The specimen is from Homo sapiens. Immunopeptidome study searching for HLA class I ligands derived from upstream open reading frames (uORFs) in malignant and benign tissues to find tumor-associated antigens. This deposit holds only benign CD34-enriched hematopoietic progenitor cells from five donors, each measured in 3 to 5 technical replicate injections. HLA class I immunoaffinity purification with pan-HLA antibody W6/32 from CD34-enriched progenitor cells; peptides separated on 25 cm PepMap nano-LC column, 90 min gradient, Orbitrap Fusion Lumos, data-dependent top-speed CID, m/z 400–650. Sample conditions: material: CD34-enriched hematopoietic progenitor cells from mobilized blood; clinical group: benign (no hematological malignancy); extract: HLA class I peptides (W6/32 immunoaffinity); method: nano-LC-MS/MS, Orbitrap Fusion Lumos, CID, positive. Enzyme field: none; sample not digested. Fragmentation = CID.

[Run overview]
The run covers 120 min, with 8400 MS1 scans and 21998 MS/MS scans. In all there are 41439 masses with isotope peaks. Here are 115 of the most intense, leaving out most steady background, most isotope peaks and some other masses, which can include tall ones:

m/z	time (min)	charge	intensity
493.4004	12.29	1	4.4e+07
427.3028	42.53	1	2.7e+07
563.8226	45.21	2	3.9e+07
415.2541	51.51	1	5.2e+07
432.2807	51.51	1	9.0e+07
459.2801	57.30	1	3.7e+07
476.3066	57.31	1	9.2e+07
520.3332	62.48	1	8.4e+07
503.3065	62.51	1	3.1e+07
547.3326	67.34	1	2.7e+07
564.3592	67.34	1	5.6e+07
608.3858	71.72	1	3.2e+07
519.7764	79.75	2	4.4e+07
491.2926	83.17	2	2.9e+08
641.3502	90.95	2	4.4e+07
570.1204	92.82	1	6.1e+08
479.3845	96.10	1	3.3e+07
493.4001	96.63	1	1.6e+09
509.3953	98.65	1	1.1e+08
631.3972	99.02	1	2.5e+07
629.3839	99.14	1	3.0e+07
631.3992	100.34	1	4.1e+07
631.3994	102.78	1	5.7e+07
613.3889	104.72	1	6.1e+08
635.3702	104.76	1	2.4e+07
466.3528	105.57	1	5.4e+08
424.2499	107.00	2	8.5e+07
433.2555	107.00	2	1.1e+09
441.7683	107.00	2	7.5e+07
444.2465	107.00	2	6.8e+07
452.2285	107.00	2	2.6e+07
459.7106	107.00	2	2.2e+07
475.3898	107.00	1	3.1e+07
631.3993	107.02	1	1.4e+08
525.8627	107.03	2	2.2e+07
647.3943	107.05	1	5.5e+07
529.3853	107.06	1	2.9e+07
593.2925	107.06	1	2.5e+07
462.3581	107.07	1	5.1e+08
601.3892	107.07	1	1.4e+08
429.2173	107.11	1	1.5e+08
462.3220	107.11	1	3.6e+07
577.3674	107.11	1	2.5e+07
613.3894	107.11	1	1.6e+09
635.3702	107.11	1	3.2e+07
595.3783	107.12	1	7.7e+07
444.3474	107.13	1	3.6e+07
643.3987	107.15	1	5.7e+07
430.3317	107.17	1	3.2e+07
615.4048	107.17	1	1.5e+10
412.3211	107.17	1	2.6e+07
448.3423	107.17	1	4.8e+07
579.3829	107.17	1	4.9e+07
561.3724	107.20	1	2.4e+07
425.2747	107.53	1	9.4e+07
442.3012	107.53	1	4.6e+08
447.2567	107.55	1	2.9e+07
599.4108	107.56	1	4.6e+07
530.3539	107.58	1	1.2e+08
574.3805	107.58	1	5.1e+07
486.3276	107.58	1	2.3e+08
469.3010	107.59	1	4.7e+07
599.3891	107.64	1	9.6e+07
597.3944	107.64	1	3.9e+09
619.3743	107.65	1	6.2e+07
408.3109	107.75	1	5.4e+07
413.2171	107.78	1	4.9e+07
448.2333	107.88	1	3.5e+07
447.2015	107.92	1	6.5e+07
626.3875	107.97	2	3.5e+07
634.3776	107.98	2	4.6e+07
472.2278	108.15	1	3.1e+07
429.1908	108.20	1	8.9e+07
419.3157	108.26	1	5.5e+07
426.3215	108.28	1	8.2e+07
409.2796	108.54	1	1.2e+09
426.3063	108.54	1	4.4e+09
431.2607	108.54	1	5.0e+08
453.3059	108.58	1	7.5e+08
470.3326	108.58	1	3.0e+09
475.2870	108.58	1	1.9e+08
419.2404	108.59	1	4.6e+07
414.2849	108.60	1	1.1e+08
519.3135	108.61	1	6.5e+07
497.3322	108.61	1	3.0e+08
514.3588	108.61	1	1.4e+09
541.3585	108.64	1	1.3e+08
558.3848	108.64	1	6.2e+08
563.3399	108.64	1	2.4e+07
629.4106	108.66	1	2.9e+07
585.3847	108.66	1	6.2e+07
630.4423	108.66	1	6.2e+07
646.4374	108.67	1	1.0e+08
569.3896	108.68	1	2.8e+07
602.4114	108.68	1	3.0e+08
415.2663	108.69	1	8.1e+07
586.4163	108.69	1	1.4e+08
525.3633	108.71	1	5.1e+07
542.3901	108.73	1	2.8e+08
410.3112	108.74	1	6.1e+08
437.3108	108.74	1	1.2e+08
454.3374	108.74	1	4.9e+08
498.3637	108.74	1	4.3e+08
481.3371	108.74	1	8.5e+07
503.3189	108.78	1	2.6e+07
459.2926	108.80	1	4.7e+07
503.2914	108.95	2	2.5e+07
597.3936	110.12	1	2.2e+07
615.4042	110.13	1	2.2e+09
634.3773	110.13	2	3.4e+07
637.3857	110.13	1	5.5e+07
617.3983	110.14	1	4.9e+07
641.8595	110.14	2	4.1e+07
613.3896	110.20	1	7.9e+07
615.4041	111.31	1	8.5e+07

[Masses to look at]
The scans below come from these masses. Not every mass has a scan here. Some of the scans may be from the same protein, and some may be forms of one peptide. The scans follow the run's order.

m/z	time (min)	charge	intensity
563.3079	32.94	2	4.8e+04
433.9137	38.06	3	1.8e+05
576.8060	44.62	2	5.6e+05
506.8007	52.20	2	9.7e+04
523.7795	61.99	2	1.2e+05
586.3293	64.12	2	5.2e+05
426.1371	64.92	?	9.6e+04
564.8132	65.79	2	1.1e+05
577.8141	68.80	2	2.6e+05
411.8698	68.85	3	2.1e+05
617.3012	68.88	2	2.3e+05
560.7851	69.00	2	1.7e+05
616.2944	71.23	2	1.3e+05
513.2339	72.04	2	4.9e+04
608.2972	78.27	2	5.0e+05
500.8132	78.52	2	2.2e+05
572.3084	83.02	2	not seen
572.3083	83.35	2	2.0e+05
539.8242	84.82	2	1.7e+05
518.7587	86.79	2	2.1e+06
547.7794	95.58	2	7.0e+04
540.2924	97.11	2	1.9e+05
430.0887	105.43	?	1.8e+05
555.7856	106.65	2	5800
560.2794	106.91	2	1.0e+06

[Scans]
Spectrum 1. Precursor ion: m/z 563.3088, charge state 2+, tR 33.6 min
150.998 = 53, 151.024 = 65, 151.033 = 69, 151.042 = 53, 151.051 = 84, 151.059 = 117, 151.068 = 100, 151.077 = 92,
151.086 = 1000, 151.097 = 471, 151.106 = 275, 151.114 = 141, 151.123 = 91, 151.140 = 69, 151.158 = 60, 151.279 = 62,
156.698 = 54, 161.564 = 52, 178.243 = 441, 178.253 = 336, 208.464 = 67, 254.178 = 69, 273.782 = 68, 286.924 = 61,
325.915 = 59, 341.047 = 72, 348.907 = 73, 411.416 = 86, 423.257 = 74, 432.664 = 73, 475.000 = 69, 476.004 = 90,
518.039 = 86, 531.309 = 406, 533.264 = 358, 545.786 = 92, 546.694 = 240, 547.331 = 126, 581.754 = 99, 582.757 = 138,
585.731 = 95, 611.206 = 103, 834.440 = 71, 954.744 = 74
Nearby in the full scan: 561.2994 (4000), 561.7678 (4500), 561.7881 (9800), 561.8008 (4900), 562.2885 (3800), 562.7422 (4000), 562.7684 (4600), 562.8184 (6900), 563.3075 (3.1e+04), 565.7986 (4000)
Potential peptides: not identified

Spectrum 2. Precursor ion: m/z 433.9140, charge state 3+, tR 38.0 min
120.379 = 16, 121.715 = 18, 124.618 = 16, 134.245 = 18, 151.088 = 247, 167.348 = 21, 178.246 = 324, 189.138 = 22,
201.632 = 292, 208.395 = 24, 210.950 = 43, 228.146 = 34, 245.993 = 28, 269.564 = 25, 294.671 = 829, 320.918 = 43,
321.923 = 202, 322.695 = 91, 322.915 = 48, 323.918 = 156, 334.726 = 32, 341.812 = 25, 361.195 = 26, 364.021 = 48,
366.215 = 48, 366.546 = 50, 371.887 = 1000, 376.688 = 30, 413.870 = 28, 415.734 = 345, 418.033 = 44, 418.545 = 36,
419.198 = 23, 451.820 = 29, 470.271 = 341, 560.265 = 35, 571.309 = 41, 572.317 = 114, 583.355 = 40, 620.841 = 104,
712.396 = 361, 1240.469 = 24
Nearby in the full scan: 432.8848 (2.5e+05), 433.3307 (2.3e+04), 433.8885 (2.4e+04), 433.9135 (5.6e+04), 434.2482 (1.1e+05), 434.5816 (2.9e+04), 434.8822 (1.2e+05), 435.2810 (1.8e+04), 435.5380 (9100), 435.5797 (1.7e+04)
Potential peptides: {"RALELEARRW": "99%"}
Labelled peaks: {"228.15": "b2", "294.67": "y4(2+)", "361.20": "y2", "415.73": "y6(2+)", "470.27": "b4", "571.31": "y4-17", "572.32": "y9(2+)", "583.36": "b5", "712.40": "b6"}

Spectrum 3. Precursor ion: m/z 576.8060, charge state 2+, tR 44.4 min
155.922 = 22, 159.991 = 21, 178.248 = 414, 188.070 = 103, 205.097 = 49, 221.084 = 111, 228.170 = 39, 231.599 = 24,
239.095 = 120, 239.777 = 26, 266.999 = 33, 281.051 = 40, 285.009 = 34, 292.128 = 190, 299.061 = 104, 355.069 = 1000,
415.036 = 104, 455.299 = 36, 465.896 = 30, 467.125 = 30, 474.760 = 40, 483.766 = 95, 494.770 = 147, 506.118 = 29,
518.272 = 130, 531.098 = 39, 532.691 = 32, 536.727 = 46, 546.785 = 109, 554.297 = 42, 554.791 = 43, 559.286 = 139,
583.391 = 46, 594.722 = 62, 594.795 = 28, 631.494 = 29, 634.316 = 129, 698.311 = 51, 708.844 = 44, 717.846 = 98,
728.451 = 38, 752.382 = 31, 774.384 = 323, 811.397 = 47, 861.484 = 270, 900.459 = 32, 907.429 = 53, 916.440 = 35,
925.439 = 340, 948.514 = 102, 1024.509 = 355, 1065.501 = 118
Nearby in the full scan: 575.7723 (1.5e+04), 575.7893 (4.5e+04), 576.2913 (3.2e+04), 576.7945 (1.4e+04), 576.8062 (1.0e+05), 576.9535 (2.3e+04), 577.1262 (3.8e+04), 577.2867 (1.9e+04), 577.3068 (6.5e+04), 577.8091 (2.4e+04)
Potential peptides: {"KVNLKYDSW": "99%"}
Labelled peaks: {"205.10": "y1", "228.17": "b2", "292.13": "y2", "455.30": "b4", "474.76": "b8(2+)", "583.39": "b5", "698.31": "y5", "728.45": "b6-18", "811.40": "y6", "861.48": "b7", "907.43": "y7-18", "925.44": "y7", "948.51": "b8", "1024.51": "y8"}

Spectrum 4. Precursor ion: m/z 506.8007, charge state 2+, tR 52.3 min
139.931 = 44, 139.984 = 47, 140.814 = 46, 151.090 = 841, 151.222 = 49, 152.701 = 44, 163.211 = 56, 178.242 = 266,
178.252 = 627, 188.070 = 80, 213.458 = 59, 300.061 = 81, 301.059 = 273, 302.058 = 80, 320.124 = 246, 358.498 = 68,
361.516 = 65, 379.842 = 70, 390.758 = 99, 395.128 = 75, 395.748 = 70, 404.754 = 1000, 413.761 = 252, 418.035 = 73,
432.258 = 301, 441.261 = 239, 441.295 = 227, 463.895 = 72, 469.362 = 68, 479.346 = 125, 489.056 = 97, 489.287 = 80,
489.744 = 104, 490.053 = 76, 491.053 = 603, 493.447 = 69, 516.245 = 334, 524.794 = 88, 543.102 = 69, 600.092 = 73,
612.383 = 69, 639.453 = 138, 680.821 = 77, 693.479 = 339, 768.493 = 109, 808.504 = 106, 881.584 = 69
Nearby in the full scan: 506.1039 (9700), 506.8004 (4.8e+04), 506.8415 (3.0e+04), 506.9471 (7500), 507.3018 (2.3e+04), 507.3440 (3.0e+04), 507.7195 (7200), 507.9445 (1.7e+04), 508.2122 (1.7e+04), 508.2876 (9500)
Potential peptides: {"RIKVPVDW": "90%"}
Labelled peaks: {"320.12": "y2", "395.75": "b7-18(2+)", "404.75": "b7(2+)", "479.35": "b4-18", "516.25": "y4", "693.48": "b6", "808.50": "b7"}

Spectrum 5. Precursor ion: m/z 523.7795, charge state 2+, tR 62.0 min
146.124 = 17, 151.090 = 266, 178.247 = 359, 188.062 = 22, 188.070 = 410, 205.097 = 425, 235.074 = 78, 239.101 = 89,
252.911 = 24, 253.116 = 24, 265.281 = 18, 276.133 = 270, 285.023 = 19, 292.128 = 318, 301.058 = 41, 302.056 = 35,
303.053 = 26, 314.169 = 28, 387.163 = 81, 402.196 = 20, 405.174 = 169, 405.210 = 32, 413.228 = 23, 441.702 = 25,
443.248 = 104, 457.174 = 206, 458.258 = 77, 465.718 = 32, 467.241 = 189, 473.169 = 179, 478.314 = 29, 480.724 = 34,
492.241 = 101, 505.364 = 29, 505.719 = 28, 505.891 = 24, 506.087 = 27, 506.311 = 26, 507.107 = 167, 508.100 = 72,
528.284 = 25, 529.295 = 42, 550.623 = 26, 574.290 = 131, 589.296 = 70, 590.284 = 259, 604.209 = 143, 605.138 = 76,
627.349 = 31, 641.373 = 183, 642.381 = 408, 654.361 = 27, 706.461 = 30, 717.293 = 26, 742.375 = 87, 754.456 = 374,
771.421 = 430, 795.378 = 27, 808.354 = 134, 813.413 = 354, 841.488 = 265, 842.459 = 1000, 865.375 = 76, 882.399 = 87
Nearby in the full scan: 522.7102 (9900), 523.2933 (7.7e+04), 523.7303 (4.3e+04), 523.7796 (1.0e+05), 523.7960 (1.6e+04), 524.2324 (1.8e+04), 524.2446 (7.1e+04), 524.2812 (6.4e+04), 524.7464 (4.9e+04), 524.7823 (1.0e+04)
Potential peptides: {"KSLEALEAW": "99%"}
Labelled peaks: {"205.10": "y1", "276.13": "y2", "314.17": "int LEA", "387.16": "y3-18", "405.17": "y3", "458.26": "b4", "529.30": "b5", "589.30": "y5", "642.38": "b6", "771.42": "b7", "813.41": "y7-18", "842.46": "b8"}
Probable co-eluting peptide: VTEIMSM[Oxidation]GY (2+), giving y2 239.10, b4 443.25, y4 473.17, b5 574.29, y5 604.21, y6 717.29, b7 808.35, b8 865.38

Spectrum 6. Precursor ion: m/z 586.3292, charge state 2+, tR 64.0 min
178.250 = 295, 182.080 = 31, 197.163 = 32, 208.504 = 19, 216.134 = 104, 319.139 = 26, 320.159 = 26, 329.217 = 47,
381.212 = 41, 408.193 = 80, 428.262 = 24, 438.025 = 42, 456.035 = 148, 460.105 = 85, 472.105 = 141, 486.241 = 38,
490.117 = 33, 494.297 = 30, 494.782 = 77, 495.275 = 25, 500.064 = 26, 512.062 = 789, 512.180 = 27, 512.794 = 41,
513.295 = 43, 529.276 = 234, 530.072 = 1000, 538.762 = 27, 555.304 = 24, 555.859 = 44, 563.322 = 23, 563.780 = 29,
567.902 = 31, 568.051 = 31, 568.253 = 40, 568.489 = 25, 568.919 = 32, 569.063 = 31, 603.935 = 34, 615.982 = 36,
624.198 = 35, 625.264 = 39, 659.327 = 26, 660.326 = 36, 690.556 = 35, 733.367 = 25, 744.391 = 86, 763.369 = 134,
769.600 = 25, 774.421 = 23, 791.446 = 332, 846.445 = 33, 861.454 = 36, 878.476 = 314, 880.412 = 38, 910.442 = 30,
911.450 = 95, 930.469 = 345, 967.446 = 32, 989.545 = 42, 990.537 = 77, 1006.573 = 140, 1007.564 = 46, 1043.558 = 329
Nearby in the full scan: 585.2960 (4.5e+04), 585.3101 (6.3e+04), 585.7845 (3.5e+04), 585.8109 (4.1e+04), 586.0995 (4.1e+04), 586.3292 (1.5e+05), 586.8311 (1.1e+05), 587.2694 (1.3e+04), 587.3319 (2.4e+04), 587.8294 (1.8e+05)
Potential peptides: {"KLWSYISKF": "99%"}
Labelled peaks: {"329.22": "int ISK", "381.21": "y3", "428.26": "b3", "494.30": "y4", "494.78": "b8-18(2+)", "495.28": "b8-17(2+)", "744.39": "y6", "774.42": "b6-17", "791.45": "b6", "861.45": "b7-17", "878.48": "b7", "930.47": "y7", "989.55": "b8-17", "1006.57": "b8", "1043.56": "y8"}

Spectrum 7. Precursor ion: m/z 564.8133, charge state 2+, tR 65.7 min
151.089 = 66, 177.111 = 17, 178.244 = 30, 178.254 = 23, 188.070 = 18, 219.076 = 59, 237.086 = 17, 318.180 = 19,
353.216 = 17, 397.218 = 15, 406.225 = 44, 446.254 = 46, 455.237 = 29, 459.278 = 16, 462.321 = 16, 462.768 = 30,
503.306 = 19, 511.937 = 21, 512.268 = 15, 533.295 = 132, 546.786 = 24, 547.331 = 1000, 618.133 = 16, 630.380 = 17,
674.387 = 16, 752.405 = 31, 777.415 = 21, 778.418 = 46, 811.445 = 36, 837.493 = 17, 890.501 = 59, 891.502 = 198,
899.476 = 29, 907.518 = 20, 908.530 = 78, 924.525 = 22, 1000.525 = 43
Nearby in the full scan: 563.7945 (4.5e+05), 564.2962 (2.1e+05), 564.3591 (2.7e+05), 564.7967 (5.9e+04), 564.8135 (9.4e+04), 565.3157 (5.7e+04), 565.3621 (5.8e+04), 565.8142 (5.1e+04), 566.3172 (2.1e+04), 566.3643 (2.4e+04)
Potential peptides: {"KTFPSIHLW": "90%"}
Labelled peaks: {"318.18": "y2", "397.22": "b7-18(2+)", "406.23": "b7(2+)", "455.24": "y3", "462.77": "b8(2+)", "674.39": "b6", "752.41": "y6", "811.45": "b7", "899.48": "y7", "924.53": "b8", "1000.53": "y8"}

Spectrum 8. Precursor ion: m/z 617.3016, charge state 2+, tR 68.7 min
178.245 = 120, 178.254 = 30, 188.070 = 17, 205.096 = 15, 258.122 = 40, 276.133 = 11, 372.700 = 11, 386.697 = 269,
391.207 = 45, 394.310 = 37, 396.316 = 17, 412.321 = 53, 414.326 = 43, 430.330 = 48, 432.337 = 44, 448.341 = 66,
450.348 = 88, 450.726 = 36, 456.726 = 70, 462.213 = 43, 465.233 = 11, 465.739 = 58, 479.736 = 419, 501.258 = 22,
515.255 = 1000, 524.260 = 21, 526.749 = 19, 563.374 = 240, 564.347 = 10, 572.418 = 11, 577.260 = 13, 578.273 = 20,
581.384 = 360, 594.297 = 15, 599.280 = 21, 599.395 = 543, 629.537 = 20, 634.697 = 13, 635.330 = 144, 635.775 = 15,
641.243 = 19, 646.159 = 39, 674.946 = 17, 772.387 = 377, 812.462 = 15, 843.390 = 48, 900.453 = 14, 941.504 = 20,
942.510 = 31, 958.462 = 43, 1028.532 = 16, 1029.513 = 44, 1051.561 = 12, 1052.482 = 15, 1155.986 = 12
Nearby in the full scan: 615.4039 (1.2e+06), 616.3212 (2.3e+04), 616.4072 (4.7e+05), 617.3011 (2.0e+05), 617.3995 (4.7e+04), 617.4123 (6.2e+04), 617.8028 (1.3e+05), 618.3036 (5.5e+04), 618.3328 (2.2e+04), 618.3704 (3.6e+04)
Potential peptides: {"RAYPFHWAW": "99%"}
Labelled peaks: {"205.10": "y1", "258.12": "y2-18", "276.13": "y2", "386.70": "b6(2+)", "391.21": "b3", "462.21": "y3", "479.74": "b7(2+)", "515.26": "b8(2+)", "635.33": "b5", "772.39": "b6", "843.39": "y6", "958.46": "b7", "1029.51": "b8"}

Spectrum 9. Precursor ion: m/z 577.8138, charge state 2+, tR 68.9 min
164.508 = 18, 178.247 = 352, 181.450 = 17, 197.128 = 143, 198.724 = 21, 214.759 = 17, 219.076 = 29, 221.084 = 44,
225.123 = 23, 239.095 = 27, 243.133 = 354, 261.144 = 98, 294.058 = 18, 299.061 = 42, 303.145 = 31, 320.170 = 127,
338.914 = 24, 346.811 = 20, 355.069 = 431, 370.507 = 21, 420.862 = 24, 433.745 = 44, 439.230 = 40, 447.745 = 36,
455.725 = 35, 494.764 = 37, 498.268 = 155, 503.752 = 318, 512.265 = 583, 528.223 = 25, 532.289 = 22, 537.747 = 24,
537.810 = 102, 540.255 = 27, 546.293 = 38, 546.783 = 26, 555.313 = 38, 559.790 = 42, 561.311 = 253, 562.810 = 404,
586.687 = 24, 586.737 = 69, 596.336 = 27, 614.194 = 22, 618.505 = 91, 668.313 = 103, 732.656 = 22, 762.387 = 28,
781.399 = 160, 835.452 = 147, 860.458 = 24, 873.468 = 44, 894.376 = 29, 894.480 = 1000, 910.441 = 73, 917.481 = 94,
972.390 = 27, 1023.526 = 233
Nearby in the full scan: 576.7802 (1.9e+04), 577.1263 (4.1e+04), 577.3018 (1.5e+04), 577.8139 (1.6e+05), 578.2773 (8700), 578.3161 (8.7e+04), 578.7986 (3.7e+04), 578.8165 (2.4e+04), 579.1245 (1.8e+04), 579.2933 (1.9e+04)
Potential peptides: {"YRYGQLIEI": "99%"}
Labelled peaks: {"243.13": "y2-18", "261.14": "y2", "303.15": "b2-17", "320.17": "b2", "439.23": "b7-17(2+)", "447.75": "b7(2+)", "503.75": "b8-17(2+)", "512.27": "b8(2+)", "540.26": "b4", "668.31": "b5", "781.40": "b6", "835.45": "y7", "894.48": "b7", "1023.53": "b8"}

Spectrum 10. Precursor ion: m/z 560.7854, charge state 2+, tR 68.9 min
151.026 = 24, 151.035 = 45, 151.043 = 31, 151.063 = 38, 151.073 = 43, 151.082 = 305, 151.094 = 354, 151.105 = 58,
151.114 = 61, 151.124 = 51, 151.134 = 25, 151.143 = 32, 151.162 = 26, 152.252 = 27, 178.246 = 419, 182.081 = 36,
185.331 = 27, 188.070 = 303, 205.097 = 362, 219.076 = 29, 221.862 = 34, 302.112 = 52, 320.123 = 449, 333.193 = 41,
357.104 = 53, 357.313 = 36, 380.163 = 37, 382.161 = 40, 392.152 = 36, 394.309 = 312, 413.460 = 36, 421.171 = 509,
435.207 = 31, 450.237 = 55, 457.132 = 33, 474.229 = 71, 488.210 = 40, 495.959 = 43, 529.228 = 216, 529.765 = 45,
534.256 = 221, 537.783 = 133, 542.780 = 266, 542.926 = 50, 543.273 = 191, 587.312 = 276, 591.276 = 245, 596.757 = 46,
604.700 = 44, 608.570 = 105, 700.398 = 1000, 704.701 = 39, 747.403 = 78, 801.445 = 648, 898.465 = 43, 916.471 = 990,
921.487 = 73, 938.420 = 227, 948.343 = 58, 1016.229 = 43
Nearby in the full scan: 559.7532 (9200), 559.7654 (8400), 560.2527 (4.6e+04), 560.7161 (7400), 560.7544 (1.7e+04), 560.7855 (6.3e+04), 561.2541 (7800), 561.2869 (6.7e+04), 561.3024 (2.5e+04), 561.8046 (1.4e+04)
Potential peptides: {"RTTDLLTDW": "99%"}
Labelled peaks: {"205.10": "y1", "302.11": "y2-18", "320.12": "y2", "421.17": "y3", "474.23": "b4", "534.26": "y4", "587.31": "b5", "700.40": "b6", "801.45": "b7", "898.47": "b8-18", "916.47": "b8"}
Probable co-eluting peptide: YIDAQFEAY (2+), giving y1 182.08, y3 382.16, y4 529.23, b5 591.28, b8 938.42

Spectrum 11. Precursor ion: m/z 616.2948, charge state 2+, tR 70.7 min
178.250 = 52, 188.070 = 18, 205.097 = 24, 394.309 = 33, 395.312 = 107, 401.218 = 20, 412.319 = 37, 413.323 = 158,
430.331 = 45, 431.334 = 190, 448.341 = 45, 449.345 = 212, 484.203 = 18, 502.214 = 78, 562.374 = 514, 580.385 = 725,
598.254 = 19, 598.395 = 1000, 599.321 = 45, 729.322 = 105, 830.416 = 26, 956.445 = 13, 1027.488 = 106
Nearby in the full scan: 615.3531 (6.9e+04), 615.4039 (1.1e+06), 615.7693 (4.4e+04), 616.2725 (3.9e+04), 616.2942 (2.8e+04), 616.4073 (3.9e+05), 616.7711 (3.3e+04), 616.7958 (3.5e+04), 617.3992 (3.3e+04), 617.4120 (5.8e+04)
Potential peptides: {"KLYQEM[Oxidation]FAW": "90%"}
Labelled peaks: {"205.10": "y1", "956.45": "b7", "1027.49": "b8"}

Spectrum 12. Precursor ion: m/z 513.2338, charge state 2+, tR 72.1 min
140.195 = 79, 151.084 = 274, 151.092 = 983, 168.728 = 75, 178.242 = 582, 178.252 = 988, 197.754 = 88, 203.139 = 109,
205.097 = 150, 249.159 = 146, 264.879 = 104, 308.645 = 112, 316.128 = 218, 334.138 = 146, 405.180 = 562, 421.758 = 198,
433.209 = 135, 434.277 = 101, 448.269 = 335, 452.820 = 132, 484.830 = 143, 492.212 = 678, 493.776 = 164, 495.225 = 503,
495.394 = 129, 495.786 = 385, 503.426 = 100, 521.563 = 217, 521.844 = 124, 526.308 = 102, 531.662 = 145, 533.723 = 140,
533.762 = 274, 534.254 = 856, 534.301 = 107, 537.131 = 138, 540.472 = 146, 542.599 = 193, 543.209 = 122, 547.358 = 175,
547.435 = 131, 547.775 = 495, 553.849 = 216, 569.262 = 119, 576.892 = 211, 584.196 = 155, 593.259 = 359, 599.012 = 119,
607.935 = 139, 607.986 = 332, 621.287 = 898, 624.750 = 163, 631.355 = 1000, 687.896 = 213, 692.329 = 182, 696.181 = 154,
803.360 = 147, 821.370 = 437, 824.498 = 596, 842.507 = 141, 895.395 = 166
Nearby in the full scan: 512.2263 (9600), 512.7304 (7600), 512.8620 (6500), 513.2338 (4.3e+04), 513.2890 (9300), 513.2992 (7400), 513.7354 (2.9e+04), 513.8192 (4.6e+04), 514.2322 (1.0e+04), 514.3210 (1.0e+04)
Potential peptides: {"SSVMSTVEW": "99%"}
Labelled peaks: {"205.10": "y1", "316.13": "y2-18", "334.14": "y2", "405.18": "b4", "433.21": "y3", "492.21": "b5", "534.25": "y4", "593.26": "b6", "621.29": "y5", "692.33": "b7", "803.36": "b8-18", "821.37": "b8"}

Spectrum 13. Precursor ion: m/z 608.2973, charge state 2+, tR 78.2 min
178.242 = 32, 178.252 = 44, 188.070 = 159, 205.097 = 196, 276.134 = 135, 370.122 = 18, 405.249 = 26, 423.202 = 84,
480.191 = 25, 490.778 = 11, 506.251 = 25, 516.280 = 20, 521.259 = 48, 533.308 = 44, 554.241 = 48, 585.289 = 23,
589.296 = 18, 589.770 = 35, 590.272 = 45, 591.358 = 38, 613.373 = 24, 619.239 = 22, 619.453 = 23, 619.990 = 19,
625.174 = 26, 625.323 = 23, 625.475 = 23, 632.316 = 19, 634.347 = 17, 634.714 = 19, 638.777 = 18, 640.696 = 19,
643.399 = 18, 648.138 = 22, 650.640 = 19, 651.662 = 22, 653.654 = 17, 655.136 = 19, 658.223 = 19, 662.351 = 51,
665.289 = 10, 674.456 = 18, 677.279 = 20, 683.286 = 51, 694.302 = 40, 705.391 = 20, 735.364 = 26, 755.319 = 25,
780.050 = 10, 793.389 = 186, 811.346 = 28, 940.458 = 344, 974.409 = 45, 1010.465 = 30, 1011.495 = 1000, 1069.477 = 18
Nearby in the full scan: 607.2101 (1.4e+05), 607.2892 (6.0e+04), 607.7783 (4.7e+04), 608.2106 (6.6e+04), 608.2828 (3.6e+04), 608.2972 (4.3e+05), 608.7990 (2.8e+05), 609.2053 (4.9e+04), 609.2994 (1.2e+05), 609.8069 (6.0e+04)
Compared with scan 11, the neutral mass is about 16.00 Da lighter. Recurring here: scan 11's y1. Shifted by that mass: scan 11's b7 to 940.46, b8 to 1011.50.
Potential peptides: {"KLYQEMFAW": "99%"}
Labelled peaks: {"205.10": "y1", "276.13": "y2", "405.25": "b3", "423.20": "y3", "506.25": "b8(2+)", "516.28": "b4-17", "533.31": "b4", "554.24": "y4", "662.35": "b5", "683.29": "y5", "793.39": "b6", "811.35": "y6", "940.46": "b7", "974.41": "y7", "1011.50": "b8", "1069.48": "y8-18"}

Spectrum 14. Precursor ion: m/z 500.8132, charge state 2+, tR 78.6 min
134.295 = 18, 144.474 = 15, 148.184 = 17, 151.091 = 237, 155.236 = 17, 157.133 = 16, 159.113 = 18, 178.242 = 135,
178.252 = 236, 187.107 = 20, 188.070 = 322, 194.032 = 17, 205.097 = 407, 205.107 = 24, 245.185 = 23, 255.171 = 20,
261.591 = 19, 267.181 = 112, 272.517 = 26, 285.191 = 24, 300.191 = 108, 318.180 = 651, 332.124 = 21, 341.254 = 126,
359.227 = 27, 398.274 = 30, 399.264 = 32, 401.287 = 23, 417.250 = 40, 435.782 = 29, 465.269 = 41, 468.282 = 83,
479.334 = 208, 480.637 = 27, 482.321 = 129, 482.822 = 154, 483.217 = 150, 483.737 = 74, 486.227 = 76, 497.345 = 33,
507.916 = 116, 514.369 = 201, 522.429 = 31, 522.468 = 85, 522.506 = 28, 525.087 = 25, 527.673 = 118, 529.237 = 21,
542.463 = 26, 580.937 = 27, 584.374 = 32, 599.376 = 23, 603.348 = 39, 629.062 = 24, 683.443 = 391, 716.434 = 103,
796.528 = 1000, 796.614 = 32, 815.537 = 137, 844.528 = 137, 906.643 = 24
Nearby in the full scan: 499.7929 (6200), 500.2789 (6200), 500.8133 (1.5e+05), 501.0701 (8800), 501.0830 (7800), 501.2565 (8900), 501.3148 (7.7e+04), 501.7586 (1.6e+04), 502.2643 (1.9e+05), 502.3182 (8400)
Potential peptides: {"GVKLVSVLW": "99%"}
Labelled peaks: {"159.11": "int VS-28", "187.11": "int VS", "205.10": "y1", "267.18": "b3-18", "285.19": "b3", "300.19": "int LVS", "318.18": "y2", "341.25": "int VKL", "398.27": "b4", "417.25": "y3", "479.33": "b5-18", "497.35": "b5", "584.37": "b6", "603.35": "y5", "683.44": "b7", "716.43": "y6", "796.53": "b8", "844.53": "y7"}
Probable co-eluting peptide: IASTILRLI (2+), giving y2 245.19, y3 401.29, y4 514.37, b6 599.38, y7 815.54

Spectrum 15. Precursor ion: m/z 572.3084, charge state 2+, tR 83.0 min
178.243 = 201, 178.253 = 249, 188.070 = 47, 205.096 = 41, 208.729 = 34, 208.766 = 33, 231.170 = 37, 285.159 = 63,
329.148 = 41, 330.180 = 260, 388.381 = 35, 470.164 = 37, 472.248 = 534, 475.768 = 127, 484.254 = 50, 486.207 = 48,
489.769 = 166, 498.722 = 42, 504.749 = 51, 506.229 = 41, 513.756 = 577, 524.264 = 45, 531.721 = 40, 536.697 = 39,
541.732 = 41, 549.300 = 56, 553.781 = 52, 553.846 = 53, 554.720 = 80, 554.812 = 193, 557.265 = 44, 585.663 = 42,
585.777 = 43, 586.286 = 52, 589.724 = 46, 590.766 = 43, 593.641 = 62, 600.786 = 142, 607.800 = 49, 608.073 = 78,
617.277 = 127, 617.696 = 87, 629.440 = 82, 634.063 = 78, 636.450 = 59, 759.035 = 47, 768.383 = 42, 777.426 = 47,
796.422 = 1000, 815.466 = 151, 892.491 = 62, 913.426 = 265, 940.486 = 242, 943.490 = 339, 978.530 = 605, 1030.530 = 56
Potential peptides: {"ISFPLKEYF": "99%"}
Labelled peaks: {"329.15": "y2", "330.18": "b3-18", "472.25": "y7(2+)", "489.77": "b8(2+)", "586.29": "y4", "796.42": "y6", "815.47": "b7", "943.49": "y7", "978.53": "b8", "1030.53": "y8"}

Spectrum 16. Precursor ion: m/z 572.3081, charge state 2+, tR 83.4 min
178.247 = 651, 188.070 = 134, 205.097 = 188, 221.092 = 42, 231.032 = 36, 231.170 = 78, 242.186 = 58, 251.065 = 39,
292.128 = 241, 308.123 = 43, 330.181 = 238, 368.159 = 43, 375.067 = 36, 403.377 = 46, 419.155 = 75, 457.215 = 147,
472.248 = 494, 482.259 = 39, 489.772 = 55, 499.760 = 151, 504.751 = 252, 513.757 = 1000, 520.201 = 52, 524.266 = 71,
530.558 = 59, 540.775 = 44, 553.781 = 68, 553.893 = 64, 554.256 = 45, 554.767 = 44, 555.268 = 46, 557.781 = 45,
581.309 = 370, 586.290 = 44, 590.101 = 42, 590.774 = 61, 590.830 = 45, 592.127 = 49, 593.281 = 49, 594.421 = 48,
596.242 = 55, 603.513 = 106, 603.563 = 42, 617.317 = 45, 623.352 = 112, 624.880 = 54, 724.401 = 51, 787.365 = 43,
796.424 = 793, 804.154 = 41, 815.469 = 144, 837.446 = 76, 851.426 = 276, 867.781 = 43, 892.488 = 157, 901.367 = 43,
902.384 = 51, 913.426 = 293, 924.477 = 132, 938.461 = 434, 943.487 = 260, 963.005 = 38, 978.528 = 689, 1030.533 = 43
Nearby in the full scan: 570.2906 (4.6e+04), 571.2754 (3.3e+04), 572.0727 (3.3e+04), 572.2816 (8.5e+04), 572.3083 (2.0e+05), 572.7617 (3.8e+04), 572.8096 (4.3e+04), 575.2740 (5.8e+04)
Same precursor as scan 15 and at about the same time. Shared peaks include that scan's b7, b8, b8(2+), y4, y6, y7, y7(2+) and y8.
Potential peptides: {"ISFPLKEYF": "99%"}
Labelled peaks: {"330.18": "b3-18", "472.25": "y7(2+)", "489.77": "b8(2+)", "586.29": "y4", "796.42": "y6", "815.47": "b7", "943.49": "y7", "978.53": "b8", "1030.53": "y8"}

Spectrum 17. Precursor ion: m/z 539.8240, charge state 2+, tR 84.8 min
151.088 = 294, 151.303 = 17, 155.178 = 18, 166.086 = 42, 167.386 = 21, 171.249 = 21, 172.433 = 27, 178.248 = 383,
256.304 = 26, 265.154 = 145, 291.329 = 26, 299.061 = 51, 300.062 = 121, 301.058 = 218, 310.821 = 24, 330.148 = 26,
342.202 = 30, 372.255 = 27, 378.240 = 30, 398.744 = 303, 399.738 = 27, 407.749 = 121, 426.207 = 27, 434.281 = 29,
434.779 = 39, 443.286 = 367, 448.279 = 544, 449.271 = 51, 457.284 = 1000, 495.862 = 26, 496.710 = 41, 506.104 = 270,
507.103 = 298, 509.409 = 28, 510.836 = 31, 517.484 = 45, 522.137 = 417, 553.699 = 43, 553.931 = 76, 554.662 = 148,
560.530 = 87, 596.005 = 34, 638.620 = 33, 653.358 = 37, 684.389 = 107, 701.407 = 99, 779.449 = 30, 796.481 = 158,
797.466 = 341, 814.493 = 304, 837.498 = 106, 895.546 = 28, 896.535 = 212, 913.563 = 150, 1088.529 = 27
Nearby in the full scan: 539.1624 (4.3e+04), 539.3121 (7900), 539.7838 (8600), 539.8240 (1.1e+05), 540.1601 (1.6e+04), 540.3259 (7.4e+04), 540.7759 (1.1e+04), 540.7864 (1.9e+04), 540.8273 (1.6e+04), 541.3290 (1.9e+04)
Potential peptides: {"QLGRFVLVF": "99%"}
Labelled peaks: {"166.09": "y1", "265.15": "y2", "342.20": "b6-18(2+)", "378.24": "y3", "398.74": "b7-18(2+)", "407.75": "b7(2+)", "448.28": "b8-18(2+)", "457.28": "b8(2+)", "684.39": "b6-17", "701.41": "b6", "796.48": "b7-18", "797.47": "b7-17", "814.49": "b7", "837.50": "y7", "895.55": "b8-18", "896.54": "b8-17", "913.56": "b8"}

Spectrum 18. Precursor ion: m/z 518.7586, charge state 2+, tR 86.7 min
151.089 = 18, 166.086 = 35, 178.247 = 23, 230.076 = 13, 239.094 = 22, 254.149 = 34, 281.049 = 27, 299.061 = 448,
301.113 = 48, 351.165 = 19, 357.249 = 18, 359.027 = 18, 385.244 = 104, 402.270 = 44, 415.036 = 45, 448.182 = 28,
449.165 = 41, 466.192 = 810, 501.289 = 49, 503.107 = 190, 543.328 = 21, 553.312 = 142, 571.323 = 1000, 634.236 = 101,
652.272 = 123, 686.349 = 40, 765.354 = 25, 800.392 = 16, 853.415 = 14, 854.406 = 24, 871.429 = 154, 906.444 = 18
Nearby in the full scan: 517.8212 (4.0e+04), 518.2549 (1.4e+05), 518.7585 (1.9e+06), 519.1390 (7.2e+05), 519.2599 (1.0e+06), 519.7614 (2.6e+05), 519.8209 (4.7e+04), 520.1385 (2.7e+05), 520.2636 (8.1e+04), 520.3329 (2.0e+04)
Potential peptides: {"ATVLWDNAF": "99%"}
Labelled peaks: {"166.09": "y1", "230.08": "int DN", "254.15": "b3-18", "301.11": "int DNA", "351.17": "y3", "357.25": "a4", "385.24": "b4", "448.18": "y4-18", "449.17": "y4-17", "466.19": "y4", "543.33": "a5", "553.31": "b5-18", "571.32": "b5", "652.27": "y5", "686.35": "b6", "765.35": "y6", "800.39": "b7", "853.42": "b8-18", "854.41": "b8-17", "871.43": "b8"}

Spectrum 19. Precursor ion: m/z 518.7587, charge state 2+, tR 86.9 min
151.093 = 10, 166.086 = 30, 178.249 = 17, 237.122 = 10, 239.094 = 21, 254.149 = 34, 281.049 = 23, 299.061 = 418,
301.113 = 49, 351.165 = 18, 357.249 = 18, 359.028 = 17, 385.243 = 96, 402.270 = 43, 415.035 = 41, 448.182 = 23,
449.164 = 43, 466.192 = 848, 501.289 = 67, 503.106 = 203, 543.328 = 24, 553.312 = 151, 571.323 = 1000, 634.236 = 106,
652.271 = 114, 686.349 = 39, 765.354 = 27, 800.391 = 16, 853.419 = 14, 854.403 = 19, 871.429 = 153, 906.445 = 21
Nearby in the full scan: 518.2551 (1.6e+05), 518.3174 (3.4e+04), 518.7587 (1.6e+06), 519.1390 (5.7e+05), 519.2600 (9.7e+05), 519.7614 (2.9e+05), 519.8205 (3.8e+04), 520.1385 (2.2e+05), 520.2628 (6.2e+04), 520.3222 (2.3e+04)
Same precursor as scan 18 and at about the same time. Recurring here: that scan's b6, b7, b8, y1, y3, y4, y5 and y6.
Potential peptides: {"ATVLWDNAF": "99%"}
Labelled peaks: {"166.09": "y1", "237.12": "y2", "254.15": "b3-18", "301.11": "int DNA", "351.17": "y3", "357.25": "a4", "385.24": "b4", "448.18": "y4-18", "449.16": "y4-17", "466.19": "y4", "543.33": "a5", "553.31": "b5-18", "571.32": "b5", "652.27": "y5", "686.35": "b6", "765.35": "y6", "800.39": "b7", "853.42": "b8-18", "854.40": "b8-17", "871.43": "b8"}

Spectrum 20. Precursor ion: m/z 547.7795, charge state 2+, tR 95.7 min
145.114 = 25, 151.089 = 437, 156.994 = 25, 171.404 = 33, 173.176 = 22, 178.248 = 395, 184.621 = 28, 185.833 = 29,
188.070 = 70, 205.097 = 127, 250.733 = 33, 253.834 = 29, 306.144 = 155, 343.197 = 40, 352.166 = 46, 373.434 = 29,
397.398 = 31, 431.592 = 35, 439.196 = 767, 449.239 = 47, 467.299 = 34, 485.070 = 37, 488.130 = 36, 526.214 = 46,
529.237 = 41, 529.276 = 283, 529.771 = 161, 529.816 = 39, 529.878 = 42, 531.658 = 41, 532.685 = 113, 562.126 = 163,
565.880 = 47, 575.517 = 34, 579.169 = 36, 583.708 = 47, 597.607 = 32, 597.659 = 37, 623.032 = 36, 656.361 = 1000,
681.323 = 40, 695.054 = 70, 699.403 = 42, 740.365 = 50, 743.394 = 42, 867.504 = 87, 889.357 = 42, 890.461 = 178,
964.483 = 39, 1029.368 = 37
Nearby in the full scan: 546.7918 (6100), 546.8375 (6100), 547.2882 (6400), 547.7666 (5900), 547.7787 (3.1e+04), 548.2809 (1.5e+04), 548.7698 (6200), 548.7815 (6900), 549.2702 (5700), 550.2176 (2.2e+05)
Potential peptides: {"TALQEISFW": "98%"}
Labelled peaks: {"205.10": "y1", "352.17": "y2", "439.20": "y3", "656.36": "b6", "681.32": "y5", "743.39": "b7", "890.46": "b8"}

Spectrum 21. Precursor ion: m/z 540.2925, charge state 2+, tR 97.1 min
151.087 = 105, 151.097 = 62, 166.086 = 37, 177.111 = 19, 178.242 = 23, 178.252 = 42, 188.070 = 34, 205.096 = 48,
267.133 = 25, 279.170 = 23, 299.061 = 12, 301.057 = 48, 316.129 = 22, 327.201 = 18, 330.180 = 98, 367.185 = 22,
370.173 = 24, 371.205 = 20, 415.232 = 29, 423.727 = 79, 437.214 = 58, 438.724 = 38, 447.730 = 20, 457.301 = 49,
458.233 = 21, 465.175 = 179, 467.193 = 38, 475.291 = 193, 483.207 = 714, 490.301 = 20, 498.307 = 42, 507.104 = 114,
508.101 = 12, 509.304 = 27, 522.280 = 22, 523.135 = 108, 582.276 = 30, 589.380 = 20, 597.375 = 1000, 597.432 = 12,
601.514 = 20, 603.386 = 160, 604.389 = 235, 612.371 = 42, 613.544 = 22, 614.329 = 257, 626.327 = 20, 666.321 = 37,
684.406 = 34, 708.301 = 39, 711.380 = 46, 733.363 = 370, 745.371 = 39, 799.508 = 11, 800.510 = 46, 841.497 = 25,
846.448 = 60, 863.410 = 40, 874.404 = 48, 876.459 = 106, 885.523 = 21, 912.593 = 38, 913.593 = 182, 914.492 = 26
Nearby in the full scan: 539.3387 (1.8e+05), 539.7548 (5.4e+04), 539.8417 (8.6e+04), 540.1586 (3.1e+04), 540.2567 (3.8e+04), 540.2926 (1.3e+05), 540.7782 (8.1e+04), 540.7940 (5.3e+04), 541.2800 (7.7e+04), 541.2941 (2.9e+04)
Potential peptides: {"VVWLVSETF": "99%"}
Labelled peaks: {"166.09": "y1", "267.13": "y2", "483.21": "y4", "498.31": "b4", "582.28": "y5", "597.38": "b5", "684.41": "b6", "914.49": "b8"}
Probable co-eluting peptide: KTFLIPVLF (2+), giving y2 279.17, y4 475.29, b4 490.30, b5 603.39, b7 799.51, b8 912.59

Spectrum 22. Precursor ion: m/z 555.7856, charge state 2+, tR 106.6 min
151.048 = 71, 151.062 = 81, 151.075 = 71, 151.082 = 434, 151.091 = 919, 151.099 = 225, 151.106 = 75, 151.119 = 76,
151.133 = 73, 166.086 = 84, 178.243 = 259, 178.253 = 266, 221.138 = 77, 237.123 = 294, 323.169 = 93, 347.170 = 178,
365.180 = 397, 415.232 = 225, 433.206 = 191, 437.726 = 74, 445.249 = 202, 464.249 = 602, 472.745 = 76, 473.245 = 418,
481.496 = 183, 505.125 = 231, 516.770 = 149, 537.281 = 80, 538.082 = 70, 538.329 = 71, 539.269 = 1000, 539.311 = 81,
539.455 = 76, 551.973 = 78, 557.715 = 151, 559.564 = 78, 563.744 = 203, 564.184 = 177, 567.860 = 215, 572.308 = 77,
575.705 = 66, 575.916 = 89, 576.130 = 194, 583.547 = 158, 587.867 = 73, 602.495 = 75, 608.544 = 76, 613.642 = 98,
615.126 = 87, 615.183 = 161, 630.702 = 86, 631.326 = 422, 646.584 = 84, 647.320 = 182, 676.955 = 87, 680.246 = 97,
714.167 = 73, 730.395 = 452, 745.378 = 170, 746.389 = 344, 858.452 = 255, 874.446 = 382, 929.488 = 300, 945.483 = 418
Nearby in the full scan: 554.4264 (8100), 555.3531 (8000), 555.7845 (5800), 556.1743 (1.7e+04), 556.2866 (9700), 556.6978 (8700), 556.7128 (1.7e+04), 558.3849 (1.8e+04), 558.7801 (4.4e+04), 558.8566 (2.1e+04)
Potential peptides: {"YPLSWVQAF": "98%"}
Labelled peaks: {"166.09": "y1", "237.12": "y2", "347.17": "y3-18", "365.18": "y3", "464.25": "y4", "647.32": "b5", "746.39": "b6", "874.45": "b7", "929.49": "y8-18", "945.48": "b8"}

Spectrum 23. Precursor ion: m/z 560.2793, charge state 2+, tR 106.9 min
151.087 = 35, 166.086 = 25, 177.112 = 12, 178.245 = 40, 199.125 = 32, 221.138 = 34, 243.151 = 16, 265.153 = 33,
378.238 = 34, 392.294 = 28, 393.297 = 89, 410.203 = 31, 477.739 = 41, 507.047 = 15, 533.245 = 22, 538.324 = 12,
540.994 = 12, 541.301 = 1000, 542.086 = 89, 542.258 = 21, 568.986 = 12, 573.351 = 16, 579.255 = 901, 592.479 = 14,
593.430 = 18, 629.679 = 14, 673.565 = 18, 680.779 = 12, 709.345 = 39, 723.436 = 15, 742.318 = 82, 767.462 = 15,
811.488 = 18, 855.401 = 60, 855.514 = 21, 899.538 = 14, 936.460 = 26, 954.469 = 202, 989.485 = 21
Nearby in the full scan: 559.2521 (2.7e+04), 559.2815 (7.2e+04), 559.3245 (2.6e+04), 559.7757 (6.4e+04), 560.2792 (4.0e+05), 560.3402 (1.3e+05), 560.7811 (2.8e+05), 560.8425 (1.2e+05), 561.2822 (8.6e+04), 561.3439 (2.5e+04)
Potential peptides: {"ATYGWYIVF": "99%"}
Labelled peaks: {"166.09": "y1", "265.15": "y2", "378.24": "y3", "541.30": "y4", "579.26": "b5", "742.32": "b6", "855.40": "b7", "936.46": "b8-18", "954.47": "b8"}

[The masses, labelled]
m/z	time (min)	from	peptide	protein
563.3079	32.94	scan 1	unknown	-
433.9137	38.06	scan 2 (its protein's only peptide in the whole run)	RALELEARRW	TNFAIP2 (rests on one peptide)
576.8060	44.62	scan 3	KVNLKYDSW	DYNC1H1
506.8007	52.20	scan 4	RIKVPVDW	PLS3
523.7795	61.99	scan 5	KSLEALEAW	SYNE1
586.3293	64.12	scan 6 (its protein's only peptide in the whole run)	KLWSYISKF	RPS6KC1 (rests on one peptide)
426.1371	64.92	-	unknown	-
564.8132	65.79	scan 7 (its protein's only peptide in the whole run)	KTFPSIHLW	TMEM44 (rests on one peptide)
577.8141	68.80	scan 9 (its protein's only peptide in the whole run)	YRYGQLIEI	TRIP13 (rests on one peptide)
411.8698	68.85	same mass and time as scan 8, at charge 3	RAYPFHWAW	PI4K2B
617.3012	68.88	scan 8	RAYPFHWAW	PI4K2B
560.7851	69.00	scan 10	RTTDLLTDW	DYNC1H1
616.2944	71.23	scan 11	KLYQEM[Oxidation]FAW	DYNC1H1
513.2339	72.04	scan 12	SSVMSTVEW	BZW1
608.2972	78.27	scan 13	KLYQEMFAW	DYNC1H1
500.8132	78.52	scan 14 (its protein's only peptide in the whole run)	GVKLVSVLW	MCPH1 (rests on one peptide)
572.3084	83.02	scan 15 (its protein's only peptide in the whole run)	ISFPLKEYF	MORC2 (rests on one peptide)
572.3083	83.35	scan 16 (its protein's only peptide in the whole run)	ISFPLKEYF	MORC2 (rests on one peptide)
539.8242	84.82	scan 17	QLGRFVLVF	DYNC1H1
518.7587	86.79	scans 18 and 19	ATVLWDNAF	STAT5A (or a close relative)
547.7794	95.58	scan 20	TALQEISFW	DYNC1H1
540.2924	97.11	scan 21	VVWLVSETF	PI4K2B
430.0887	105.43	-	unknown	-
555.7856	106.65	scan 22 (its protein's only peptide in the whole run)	YPLSWVQAF	SENP7 (rests on one peptide)
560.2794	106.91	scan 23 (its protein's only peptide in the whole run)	ATYGWYIVF	SELENOS (rests on one peptide)

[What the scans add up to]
- Scans 3, 10, 11, 13, 17 and 20: 5 peptides of Cytoplasmic dynein 1 heavy chain 1 (DYNC1H1, Q14204). These scans cover residues 270-278, 981-989, 1115-1123, 1253-1261 and 1922-1930 of its 4646 residues.
- Scans 8 and 21: 2 peptides of Phosphatidylinositol 4-kinase type 2-beta (PI4K2B, Q8TCG2). These scans cover residues 209-217 and 358-366 of its 481 residues.